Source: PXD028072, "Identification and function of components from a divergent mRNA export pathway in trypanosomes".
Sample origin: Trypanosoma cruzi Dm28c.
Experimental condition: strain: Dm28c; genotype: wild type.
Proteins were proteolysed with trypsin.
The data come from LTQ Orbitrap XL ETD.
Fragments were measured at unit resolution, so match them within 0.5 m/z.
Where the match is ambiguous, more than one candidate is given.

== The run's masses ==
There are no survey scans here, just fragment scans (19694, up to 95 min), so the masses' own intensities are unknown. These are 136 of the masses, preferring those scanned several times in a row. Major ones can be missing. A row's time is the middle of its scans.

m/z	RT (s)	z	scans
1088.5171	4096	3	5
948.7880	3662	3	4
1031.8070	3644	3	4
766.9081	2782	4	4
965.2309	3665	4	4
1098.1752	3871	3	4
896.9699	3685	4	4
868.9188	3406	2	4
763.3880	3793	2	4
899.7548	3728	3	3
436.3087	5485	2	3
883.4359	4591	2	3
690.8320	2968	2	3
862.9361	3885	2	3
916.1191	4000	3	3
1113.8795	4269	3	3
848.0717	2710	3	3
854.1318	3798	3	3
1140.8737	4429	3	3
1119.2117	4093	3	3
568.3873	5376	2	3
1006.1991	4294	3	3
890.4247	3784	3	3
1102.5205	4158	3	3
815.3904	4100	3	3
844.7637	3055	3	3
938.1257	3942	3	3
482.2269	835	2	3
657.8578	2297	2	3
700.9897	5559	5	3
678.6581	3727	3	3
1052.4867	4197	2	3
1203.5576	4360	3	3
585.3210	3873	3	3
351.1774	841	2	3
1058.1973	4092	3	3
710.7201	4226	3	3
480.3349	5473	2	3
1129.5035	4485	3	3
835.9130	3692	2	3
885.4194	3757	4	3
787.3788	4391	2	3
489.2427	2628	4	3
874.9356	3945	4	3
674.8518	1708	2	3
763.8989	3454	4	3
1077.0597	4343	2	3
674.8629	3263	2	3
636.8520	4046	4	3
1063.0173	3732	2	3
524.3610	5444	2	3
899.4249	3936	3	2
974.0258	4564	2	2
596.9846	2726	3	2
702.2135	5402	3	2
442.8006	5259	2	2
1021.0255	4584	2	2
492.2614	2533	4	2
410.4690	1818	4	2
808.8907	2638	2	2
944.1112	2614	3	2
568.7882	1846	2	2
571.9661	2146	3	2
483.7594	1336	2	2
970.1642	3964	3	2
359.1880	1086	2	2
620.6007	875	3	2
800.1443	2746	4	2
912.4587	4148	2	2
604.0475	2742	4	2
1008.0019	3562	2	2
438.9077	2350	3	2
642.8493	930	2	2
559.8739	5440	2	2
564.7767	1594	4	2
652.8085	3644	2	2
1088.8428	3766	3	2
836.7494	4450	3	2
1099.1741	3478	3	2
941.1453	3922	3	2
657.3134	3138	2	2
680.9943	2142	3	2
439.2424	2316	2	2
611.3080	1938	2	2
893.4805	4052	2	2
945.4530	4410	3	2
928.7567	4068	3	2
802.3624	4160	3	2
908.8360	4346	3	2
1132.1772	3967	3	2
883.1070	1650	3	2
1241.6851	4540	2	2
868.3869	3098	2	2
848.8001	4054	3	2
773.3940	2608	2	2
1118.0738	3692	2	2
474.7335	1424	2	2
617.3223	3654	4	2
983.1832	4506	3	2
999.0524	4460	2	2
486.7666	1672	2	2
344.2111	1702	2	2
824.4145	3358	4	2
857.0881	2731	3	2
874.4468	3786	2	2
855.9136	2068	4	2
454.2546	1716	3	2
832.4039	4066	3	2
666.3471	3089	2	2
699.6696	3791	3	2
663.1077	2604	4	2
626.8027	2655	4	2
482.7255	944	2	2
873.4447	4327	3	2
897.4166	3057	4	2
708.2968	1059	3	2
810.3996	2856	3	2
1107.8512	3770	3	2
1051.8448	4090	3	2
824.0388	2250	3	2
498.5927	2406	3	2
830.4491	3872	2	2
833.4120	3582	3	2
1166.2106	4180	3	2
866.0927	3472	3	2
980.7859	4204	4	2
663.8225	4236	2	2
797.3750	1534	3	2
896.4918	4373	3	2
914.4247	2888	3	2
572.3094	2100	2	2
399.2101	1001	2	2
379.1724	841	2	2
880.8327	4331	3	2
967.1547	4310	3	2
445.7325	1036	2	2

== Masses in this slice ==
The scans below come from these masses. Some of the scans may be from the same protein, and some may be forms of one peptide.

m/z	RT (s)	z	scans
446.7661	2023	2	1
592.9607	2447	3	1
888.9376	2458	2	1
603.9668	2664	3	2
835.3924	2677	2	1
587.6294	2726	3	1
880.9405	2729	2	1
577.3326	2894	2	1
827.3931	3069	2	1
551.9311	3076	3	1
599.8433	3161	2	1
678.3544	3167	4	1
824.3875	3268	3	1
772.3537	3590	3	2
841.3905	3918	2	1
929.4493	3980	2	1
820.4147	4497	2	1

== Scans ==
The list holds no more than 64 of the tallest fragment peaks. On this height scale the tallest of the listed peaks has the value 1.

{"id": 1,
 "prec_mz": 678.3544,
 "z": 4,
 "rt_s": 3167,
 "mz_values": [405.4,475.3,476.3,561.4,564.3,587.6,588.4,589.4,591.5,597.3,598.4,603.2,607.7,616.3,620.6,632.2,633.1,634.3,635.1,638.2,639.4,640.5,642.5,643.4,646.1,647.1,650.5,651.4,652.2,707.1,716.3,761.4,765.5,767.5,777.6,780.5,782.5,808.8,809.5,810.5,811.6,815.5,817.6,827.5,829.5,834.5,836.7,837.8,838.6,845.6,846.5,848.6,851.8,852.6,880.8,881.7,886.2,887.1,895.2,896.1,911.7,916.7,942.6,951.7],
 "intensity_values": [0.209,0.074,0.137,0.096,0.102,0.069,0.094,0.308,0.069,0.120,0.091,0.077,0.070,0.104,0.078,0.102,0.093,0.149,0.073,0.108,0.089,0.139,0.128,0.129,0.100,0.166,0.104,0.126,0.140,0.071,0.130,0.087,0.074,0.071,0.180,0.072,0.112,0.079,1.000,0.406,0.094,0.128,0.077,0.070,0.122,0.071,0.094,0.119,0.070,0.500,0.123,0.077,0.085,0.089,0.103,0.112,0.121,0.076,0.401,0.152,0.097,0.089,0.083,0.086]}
Top hit: APVLSVTTFHGGTGSYNVIPDTAHLR [95%]
Interpreted peaks: y5 597.3, y7 809.5, y16++ 829.5, b15++ 707.1, b17++ 845.6, b18++ 895.2, b19++ 951.7, y7 13C 810.5

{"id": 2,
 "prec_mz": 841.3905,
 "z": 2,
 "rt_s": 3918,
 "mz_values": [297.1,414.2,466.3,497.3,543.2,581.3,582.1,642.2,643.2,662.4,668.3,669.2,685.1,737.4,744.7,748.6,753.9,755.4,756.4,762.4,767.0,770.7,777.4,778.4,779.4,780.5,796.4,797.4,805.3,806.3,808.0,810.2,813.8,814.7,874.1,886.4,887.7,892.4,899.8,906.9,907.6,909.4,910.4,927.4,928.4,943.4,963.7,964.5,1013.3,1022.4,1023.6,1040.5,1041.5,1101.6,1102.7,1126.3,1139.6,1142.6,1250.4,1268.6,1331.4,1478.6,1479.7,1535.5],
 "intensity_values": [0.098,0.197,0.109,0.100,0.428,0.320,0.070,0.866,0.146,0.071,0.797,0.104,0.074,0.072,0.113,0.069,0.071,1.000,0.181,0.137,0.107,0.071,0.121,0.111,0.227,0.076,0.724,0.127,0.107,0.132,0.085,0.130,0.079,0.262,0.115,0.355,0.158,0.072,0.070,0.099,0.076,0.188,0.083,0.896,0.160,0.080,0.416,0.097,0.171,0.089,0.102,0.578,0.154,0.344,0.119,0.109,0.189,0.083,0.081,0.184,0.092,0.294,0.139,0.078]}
Top hit: [+27.9949]-SAQVEVIMQSDDFGK [80%] / S[+27.9949]AQVEVIMQSDDFGK [5%] / none of these [15%]
Interpreted peaks (best match): y4 466.3, y5 581.3, y6 668.3, y7 796.4, y8 927.4, y9 1040.5, y10 1139.6, y11 1268.6, y13++ 748.6, b4 414.2, b5 543.2, b6 642.2, b7 755.4, b8 886.4, b10 1101.6, b12 1331.4, b13 1478.6, b14 1535.5, y7-NH3 779.4, y8-H2O 909.4, y9-H2O 1022.4, b3-H2O 297.1, b7-H2O 737.4, y5 13C 582.1, b6 13C 643.2, y6 13C 669.2, b7 13C 756.4, y7-NH3 13C 780.5, y7 13C 797.4, y8-H2O 13C 910.4, y8 13C 928.4, y9 13C 1041.5, b10 13C 1102.7, b13 13C 1479.7

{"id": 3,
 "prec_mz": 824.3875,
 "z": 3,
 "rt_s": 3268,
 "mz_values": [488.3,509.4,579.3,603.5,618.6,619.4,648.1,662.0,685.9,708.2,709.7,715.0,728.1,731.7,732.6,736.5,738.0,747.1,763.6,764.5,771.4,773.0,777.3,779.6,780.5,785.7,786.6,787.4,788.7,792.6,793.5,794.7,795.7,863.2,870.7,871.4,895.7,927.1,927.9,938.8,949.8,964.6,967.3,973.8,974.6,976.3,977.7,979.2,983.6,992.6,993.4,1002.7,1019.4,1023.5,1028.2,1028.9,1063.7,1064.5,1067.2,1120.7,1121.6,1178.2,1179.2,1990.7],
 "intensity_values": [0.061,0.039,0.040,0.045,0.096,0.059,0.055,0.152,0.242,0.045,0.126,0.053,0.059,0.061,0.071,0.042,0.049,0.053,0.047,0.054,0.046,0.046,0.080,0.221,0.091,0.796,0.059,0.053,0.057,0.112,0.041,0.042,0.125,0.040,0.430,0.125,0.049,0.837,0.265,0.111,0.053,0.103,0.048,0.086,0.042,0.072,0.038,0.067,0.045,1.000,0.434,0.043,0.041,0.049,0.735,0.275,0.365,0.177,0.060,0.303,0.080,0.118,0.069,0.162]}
Top hit: RMEISSPENLHC[+57.0215]ADVLMAANNV [98%]
Interpreted peaks: y5 488.3, y7 732.6, y14++ 771.4, b10++ 579.3, b11++ 648.1, b12++ 728.1, b13++ 763.6, b15++ 870.7, b16++ 927.1, b16+++ 618.6, b17++ 992.6, b17+++ 662.0, b18+++ 685.9, b19++ 1063.7, b19+++ 709.7, b20++ 1120.7, b21+++ 785.7, b17-H2O++ 983.6, b21-H2O+++ 779.6, y19++ or b18++ 1028.2

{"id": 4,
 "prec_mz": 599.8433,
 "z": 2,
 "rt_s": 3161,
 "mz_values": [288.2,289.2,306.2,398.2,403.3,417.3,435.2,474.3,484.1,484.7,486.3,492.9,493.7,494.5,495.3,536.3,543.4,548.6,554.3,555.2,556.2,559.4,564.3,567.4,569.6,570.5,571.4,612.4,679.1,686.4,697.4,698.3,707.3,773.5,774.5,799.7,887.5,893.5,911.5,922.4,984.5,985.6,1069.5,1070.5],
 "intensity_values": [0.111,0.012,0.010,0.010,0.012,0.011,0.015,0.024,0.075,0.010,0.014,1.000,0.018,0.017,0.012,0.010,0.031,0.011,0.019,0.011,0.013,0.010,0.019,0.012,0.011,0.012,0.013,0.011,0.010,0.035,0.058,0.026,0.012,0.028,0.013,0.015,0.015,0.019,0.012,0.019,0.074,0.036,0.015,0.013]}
Top hit: LTPNSVIADLR [99%]
Interpreted peaks: y2 288.2, y4 474.3, y6 686.4, y7 773.5, y9 984.5, y9++ 492.9, y10++ 543.4, a7 697.4, y7 13C 774.5, y9 13C 985.6

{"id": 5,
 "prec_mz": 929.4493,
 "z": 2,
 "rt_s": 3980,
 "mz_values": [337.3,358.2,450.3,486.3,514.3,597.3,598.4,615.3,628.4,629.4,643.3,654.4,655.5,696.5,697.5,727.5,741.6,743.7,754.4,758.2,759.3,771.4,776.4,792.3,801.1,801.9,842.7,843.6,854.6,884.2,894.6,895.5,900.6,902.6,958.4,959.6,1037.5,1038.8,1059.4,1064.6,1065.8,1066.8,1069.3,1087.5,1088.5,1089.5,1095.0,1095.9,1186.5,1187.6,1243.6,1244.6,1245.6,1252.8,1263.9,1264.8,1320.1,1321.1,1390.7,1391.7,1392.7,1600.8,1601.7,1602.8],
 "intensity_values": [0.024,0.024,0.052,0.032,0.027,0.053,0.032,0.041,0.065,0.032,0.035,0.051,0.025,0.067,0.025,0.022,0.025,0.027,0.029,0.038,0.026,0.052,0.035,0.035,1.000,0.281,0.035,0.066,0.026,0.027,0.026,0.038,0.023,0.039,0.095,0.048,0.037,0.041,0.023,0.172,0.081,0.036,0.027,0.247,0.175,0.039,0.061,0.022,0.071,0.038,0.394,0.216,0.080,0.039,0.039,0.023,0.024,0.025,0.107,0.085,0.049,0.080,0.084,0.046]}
Top hit: EQPLFGVEDFSEYVAK [99%]
Interpreted peaks: y6 696.5, y8 958.4, y9 1087.5, y10 1186.5, y11 1243.6, y12 1390.7, y14 1600.8, y14++ 801.1, b5 615.3, b7 771.4, b8 900.6, b3-H2O 337.3, b4-H2O 450.3, b5-H2O 597.3, b6-H2O 654.4, b7-NH3 754.4, b6-H2O 13C 655.5, y6 13C 697.5, y8 13C 959.6, y9 13C 1088.5, y10 13C 1187.6, y11 13C 1244.6, y12 13C 1391.7, y14 13C 1601.7

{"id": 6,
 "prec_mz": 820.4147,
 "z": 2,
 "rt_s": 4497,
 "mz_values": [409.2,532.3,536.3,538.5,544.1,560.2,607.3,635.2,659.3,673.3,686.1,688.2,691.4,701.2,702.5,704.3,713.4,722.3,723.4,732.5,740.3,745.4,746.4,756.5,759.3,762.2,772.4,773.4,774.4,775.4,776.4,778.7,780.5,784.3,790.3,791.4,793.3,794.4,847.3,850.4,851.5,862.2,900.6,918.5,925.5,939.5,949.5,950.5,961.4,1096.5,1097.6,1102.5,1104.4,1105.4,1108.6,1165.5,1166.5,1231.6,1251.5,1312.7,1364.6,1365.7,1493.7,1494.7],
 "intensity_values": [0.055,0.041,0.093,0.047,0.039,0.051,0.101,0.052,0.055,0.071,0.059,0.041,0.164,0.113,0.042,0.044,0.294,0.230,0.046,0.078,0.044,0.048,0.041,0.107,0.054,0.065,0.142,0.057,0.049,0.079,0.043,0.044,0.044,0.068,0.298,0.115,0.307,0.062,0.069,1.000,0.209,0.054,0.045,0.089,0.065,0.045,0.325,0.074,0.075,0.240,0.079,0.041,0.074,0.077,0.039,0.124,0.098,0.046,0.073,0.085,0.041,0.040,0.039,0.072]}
Top hit: DVISEFVGADAFLEK [99%]
Interpreted peaks: y4 536.3, y5 607.3, y6 722.3, y7 793.3, y8 850.4, y9 949.5, y10 1096.5, y12 1312.7, y13++ 713.4, b5 544.1, b6 691.4, b7 790.3, b8 847.3, b9 918.5, b11 1104.4, b12 1251.5, b13 1364.6, b14 1493.7, y7-H2O 775.4, b6-H2O 673.3, b7-H2O 772.4, y6 13C 723.4, b7-H2O 13C 773.4, b7 13C 791.4, y7 13C 794.4, y8 13C 851.5, y9 13C 950.5, y10 13C 1097.6, b13 13C 1365.7

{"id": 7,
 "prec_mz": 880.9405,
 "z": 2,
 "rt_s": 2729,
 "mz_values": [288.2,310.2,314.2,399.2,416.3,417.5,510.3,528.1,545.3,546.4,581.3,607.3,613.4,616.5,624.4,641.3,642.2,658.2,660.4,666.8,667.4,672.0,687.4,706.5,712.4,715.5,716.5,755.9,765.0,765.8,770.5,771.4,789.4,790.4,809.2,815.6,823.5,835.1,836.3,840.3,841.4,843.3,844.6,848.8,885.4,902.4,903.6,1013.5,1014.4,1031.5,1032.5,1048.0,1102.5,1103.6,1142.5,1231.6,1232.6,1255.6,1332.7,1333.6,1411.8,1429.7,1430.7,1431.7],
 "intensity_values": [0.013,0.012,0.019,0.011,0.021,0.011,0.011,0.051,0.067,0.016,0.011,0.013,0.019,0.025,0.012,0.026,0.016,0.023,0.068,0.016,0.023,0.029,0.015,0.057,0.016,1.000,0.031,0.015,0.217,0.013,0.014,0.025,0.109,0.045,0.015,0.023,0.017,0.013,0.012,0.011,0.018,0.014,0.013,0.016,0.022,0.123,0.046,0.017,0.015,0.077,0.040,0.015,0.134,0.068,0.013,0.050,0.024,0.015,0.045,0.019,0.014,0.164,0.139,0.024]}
Top hit: MTVPTEAEIEDEKLR [99%]
Interpreted peaks: y2 288.2, y3 416.3, y4 545.3, y5 660.4, y6 789.4, y7 902.4, y8 1031.5, y9 1102.5, y10 1231.6, y10++ 616.5, y11 1332.7, y12 1429.7, y12++ 715.5, y13++ 765.0, y14++ 815.6, y6-H2O 771.4, y7-NH3 885.4, y12-H2O++ 706.5, b6-H2O 641.3, y4 13C 546.4, y6 13C 790.4, y7 13C 903.6, y8 13C 1032.5, y9 13C 1103.6, y10 13C 1232.6, y11 13C 1333.6, y12 13C 1430.7

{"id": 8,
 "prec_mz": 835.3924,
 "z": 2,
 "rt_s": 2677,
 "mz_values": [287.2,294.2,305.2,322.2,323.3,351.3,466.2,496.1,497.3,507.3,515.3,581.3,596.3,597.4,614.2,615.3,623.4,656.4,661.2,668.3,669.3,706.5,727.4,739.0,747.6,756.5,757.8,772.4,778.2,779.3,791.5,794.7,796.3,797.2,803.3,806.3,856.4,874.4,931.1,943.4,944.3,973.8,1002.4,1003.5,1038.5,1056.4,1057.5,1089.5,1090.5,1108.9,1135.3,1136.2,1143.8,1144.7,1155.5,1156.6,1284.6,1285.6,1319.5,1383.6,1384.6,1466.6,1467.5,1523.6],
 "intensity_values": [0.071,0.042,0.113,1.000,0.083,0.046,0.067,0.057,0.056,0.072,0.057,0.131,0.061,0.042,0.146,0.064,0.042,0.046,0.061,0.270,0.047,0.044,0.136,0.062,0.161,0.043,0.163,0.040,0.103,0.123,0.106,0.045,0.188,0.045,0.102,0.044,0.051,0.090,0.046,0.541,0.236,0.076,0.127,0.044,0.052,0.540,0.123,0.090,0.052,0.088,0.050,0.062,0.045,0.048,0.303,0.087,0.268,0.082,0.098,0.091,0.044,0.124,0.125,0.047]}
Top hit: SAQVEVIM[+15.9949]QSDDFGK [99%]
Interpreted peaks: y3 351.3, y4 466.2, y5 581.3, y6 668.3, y7 796.3, y8 943.4, y9 1056.4, y10 1155.5, y11 1284.6, y12 1383.6, y13++ 756.5, b3 287.2, b5 515.3, b6 614.2, b7 727.4, b8 874.4, b9 1002.4, b10 1089.5, b12 1319.5, b13 1466.6, b14 1523.6, y7-NH3 779.3, y9-H2O 1038.5, b6-H2O 596.3, b8-H2O 856.4, b6 13C 615.3, y6 13C 669.3, y7 13C 797.2, y8 13C 944.3, b9 13C 1003.5, y9 13C 1057.5, b10 13C 1090.5, y10 13C 1156.6, y11 13C 1285.6, y12 13C 1384.6, b13 13C 1467.5

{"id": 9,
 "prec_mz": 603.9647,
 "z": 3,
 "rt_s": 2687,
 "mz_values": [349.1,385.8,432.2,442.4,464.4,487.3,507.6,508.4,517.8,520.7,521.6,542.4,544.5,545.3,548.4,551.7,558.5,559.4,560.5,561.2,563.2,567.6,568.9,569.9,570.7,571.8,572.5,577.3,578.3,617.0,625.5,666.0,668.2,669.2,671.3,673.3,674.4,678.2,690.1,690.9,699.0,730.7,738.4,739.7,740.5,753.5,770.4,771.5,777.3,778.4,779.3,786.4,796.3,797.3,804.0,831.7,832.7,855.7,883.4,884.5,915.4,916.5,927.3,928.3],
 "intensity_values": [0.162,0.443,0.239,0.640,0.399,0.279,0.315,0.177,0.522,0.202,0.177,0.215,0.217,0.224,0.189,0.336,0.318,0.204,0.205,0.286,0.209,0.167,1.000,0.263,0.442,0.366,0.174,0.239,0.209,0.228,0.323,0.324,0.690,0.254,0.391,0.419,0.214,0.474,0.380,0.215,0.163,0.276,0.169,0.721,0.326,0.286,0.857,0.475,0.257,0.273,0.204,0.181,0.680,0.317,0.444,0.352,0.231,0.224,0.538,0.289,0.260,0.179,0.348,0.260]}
Top hit: RSAQVEVIMQSDDFGK [99%]
Interpreted peaks: y6 668.2, y7 796.3, y8 927.3, y8++ 464.4, y9++ 520.7, y10++ 570.7, b5 542.4, b6 671.3, b7 770.4, b7++ 385.8, b8 883.4, b8++ 442.4, b9++ 507.6, b12++ 673.3, b14++ 804.0, y6 13C 669.2, b7 13C 771.5, y7 13C 797.3, b8 13C 884.5, y8 13C 928.3

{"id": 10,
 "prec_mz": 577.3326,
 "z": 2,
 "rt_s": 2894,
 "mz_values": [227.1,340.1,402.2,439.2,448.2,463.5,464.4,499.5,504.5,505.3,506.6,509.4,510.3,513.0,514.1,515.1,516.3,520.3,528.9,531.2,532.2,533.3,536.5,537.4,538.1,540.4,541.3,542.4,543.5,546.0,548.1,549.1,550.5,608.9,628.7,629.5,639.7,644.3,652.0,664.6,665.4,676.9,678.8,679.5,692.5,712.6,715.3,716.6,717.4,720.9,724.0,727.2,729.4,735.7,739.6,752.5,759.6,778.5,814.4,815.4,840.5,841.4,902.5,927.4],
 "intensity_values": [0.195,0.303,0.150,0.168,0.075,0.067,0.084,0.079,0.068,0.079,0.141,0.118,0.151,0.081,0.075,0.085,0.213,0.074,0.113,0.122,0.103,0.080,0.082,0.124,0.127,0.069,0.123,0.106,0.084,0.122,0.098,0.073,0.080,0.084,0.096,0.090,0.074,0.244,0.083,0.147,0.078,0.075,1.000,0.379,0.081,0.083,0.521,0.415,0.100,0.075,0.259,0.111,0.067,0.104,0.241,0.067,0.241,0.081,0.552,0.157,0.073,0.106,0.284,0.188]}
Top hit: [+42.0106]-LAIVAQNPGTK [80%] / none of these [20%]
Interpreted peaks: y4 402.2, y5 516.3, y6 644.3, y7 715.3, y8 814.4, y9 927.4, y9++ 464.4, b2 227.1, b3 340.1, b4 439.2, b5 510.3, b7 752.5, y8 13C 815.4

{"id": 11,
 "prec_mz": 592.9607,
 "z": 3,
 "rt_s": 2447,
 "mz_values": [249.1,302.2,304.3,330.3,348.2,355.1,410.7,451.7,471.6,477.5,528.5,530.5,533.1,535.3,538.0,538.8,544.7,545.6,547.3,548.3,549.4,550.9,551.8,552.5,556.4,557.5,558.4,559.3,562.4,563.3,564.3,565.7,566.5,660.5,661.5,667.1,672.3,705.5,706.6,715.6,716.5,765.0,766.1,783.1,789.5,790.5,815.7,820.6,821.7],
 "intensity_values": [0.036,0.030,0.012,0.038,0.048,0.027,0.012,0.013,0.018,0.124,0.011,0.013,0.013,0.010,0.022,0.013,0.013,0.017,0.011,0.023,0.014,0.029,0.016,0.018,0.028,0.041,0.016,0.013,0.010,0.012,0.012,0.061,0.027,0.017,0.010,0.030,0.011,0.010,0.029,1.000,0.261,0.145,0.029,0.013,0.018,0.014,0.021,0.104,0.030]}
Relative to scan 7, the neutral mass is about 15.99 Da heavier. The peaks in common include scan 7's y12++, y13++ and y14++.
Top hit: M[+15.9949]TVPTEAEIEDEKLR [99%]
Interpreted peaks: y11++ 667.1, y12++ 715.6, y12+++ 477.5, y13++ 765.0, y14++ 815.7, b2 249.1, b3 348.2

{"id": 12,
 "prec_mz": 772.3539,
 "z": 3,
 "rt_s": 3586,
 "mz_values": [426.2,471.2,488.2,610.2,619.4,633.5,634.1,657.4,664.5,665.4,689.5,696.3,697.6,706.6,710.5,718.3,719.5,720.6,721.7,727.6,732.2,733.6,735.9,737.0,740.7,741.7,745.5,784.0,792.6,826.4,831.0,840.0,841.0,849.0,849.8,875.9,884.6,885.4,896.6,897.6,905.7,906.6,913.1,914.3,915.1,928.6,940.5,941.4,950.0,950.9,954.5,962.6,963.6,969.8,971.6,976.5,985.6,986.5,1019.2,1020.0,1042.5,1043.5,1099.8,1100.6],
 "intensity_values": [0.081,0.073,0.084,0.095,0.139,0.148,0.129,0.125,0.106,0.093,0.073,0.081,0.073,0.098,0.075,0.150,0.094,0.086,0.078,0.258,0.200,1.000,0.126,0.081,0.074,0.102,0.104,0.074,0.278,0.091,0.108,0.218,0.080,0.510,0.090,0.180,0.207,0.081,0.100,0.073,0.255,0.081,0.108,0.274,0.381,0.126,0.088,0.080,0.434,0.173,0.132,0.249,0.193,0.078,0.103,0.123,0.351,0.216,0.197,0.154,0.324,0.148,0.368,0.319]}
Compared with scan 3, the neutral mass is about 156.10 Da lighter. Shared peaks include that scan's y5. Shifted by that mass, divided by the ion's charge: that scan's b15++ to 792.6 (b14++ here), b16++ to 849.0 (b15++ here), b19++ to 985.6 (b18++ here), b20++ to 1042.5 (b19++ here).
Top hit: MEISSPENLHC[+57.0215]ADVLMAANNV [99%]
Interpreted peaks: y5 488.2, y6 619.4, y16++ 884.6, y18++ 971.6, b14++ 792.6, b15++ 849.0, b17++ 950.0, b18++ 985.6, b19++ 1042.5, b20++ 1099.8, y5-NH3 471.2

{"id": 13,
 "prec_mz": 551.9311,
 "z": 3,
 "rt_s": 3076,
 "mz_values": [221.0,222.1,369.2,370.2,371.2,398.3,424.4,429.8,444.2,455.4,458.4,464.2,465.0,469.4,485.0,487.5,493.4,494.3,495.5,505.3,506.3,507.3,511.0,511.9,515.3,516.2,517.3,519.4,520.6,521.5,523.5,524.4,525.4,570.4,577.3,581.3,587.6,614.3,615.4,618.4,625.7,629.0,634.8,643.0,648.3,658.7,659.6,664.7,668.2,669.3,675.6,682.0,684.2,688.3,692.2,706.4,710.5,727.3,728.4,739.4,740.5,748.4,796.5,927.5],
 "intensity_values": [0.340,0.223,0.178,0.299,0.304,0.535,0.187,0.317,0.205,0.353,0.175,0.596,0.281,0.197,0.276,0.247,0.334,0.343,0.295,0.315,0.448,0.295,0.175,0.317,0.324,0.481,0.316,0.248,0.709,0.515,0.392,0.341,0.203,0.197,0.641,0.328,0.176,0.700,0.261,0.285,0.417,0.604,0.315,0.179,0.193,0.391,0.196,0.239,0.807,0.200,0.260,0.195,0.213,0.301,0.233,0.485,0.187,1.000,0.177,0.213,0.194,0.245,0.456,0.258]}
Against scan 8, the neutral mass is about 16.00 Da lighter. The peaks in common include scan 8's b5, b6, b7, y5, y6 and y7. Moved by the same mass, divided by the ion's charge: that scan's y8 to 927.5, y13++ to 748.4.
Top hit: SAQVEVIMQSDDFGK [99%]
Interpreted peaks: y5 581.3, y6 668.2, y7 796.5, y8 927.5, y8++ 464.2, y10++ 570.4, y11++ 634.8, y12++ 684.2, y13++ 748.4, b5 515.3, b6 614.3, b7 727.3, b8++ 429.8, b4-NH3 369.2, b9-H2O++ 485.0, b6 13C 615.4, y6 13C 669.3, b7 13C 728.4

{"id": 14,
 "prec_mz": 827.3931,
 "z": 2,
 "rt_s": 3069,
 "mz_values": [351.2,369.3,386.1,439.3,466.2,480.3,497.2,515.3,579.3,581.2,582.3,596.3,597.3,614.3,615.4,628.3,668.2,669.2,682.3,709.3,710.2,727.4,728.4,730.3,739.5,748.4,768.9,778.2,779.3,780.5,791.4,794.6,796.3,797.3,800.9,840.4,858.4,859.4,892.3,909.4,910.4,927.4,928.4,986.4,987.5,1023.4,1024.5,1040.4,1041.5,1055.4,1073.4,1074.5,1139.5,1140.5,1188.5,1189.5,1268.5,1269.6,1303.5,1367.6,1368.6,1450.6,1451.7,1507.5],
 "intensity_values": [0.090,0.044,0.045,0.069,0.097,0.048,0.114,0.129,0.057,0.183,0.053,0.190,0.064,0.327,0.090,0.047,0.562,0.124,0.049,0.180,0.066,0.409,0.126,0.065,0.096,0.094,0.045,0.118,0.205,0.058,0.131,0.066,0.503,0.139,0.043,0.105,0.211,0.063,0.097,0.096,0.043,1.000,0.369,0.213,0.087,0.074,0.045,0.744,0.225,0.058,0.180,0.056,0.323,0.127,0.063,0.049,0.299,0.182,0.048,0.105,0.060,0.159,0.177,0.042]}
Same neutral mass as scan 13, in a different charge state and at about the same time. The peaks in common include scan 13's b5, b6, b7, y5, y6, y7, y8 and y13++.
Top hit: SAQVEVIMQSDDFGK [99%]
Interpreted peaks: y3 351.2, y4 466.2, y5 581.2, y6 668.2, y7 796.3, y8 927.4, y9 1040.4, y10 1139.5, y11 1268.5, y12 1367.6, y13++ 748.4, b4 386.1, b5 515.3, b6 614.3, b7 727.4, b8 858.4, b9 986.4, b10 1073.4, b11 1188.5, b12 1303.5, b13 1450.6, b14 1507.5, y7-H2O 778.2, y7-NH3 779.3, y8-H2O 909.4, y9-NH3 1023.4, y13-H2O++ 739.5, b5-H2O 497.2, b6-H2O 596.3, b7-H2O 709.3, b8-H2O 840.4, b10-H2O 1055.4, y5 13C 582.3, b6 13C 615.4, y6 13C 669.2, b7-H2O 13C 710.2, b7 13C 728.4, y7-NH3 13C 780.5, y7 13C 797.3, b8 13C 859.4, y8 13C 928.4, b9 13C 987.5, y9-NH3 13C 1024.5, y9 13C 1041.5, b10 13C 1074.5, y10 13C 1140.5, b11 13C 1189.5, y11 13C 1269.6, y12 13C 1368.6, b13 13C 1451.7

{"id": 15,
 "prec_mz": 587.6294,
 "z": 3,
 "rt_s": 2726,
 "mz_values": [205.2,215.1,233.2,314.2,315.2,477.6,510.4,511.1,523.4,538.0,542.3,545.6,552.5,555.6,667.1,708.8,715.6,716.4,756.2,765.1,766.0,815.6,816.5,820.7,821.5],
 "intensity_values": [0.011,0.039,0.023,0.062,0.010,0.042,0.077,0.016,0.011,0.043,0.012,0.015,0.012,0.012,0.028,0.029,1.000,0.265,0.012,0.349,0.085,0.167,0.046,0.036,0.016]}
Same neutral mass as scan 7, in a different charge state and at about the same time. The peaks in common include scan 7's y12++, y13++ and y14++.
Top hit: MTVPTEAEIEDEKLR [90%]
Interpreted peaks: y11++ 667.1, y12++ 715.6, y13++ 765.1, y13+++ 510.4, y14++ 815.6, b2 233.2, b3-H2O 314.2

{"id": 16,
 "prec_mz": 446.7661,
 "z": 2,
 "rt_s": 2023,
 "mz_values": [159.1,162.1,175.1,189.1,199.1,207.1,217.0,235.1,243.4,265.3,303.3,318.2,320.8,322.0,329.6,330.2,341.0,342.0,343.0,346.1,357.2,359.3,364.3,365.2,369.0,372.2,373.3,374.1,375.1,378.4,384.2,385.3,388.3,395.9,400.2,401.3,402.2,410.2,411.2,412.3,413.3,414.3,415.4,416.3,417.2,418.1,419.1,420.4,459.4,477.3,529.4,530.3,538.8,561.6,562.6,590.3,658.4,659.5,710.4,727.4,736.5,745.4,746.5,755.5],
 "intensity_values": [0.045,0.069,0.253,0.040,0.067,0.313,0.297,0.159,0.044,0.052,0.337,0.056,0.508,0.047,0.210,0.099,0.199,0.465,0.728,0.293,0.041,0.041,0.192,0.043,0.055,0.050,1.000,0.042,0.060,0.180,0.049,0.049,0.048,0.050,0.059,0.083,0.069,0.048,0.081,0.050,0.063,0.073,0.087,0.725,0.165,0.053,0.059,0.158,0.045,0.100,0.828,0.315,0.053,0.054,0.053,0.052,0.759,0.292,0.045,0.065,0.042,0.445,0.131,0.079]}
Top hit: FSELLKR [99%]
Interpreted peaks: y1 175.1, y2 303.3, y3 416.3, y4 529.4, y5 658.4, y5++ 329.6, y6 745.4, y6++ 373.3, b2 235.1, b4 477.3, b5 590.3, y6-H2O 727.4, b2-H2O 217.0, b3-H2O 346.1, a2 207.1, y6-H2O++ or b3 364.3, y3 13C 417.2, y4 13C 530.3, y5 13C 659.5, y6 13C 746.5

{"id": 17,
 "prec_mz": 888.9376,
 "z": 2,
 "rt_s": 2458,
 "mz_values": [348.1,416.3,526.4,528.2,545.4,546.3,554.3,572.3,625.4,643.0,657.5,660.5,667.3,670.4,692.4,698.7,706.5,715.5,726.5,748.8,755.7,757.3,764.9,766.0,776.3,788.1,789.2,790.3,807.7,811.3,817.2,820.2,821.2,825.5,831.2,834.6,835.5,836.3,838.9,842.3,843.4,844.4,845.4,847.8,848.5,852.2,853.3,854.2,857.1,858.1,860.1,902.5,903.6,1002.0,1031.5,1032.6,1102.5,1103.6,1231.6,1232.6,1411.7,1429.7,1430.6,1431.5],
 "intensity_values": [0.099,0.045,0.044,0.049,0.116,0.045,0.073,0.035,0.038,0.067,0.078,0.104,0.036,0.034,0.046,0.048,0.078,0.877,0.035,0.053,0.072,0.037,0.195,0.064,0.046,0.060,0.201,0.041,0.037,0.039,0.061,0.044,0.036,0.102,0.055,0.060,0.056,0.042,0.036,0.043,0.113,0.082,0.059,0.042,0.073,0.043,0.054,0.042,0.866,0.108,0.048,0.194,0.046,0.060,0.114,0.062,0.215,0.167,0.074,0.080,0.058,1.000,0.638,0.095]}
The same neutral mass as scan 11, in a different charge state and at about the same time. Shared peaks include scan 11's b3, y12++ and y13++.
Top hit: M[+15.9949]TVPTEAEIEDEKLR [99%]
Interpreted peaks: y3 416.3, y4 545.4, y5 660.5, y6 789.2, y7 902.5, y8 1031.5, y9 1102.5, y10 1231.6, y12 1429.7, y12++ 715.5, y13++ 764.9, b3 348.1, b11 1232.6, y12-H2O 1411.7, y6 13C 790.3, y7 13C 903.6, y8 13C 1032.6, y9 13C 1103.6, y12 13C 1430.6

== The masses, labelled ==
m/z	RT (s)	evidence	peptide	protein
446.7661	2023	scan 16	FSELLKR	C2 domain-containing protein (V5B4V3)
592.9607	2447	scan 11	M[+15.9949]TVPTEAEIEDEKLR	C2 domain-containing protein (V5B4V3)
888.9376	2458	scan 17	M[+15.9949]TVPTEAEIEDEKLR	C2 domain-containing protein (V5B4V3)
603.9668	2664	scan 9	RSAQVEVIMQSDDFGK	C2 domain-containing protein (V5B4V3)
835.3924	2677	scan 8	SAQVEVIM[+15.9949]QSDDFGK	C2 domain-containing protein (V5B4V3)
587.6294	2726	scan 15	MTVPTEAEIEDEKLR	C2 domain-containing protein (V5B4V3)
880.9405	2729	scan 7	MTVPTEAEIEDEKLR	C2 domain-containing protein (V5B4V3)
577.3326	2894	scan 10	[+42.0106]-LAIVAQNPGTK (uncertain)	C2 domain-containing protein (V5B4V3), if the peptide is right
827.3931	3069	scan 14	SAQVEVIMQSDDFGK	C2 domain-containing protein (V5B4V3)
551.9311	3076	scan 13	SAQVEVIMQSDDFGK	C2 domain-containing protein (V5B4V3)
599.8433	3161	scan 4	LTPNSVIADLR	Putative amidohydrolase (A0A2V2WFF0)
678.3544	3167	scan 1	APVLSVTTFHGGTGSYNVIPDTAHLR	Putative amidohydrolase (A0A2V2WFF0)
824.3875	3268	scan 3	RMEISSPENLHC[+57.0215]ADVLMAANNV	C2 domain-containing protein (V5B4V3)
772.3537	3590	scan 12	MEISSPENLHC[+57.0215]ADVLMAANNV	C2 domain-containing protein (V5B4V3)
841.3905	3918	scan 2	[+27.9949]-SAQVEVIMQSDDFGK (site uncertain)	C2 domain-containing protein (V5B4V3)
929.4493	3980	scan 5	EQPLFGVEDFSEYVAK	Putative amidohydrolase (A0A2V2WFF0)
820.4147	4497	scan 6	DVISEFVGADAFLEK	Putative amidohydrolase (A0A2V2WFF0)

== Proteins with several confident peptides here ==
- Scans 1, 4, 5 and 6: 4 peptides of Putative amidohydrolase (C3747_102g37, A0A2V2WFF0). These scans cover residues 55-65, 233-258 and 314-344 of its 396 residues.
- Scans 2, 3, 7, 8, 9, 11, 12, 13, 14, 15, 16 and 17: 6 peptides of C2 domain-containing protein (TCDM_11424, V5B4V3). These scans cover residues 876-934 of its 934 residues. Scan 10 may belong here too.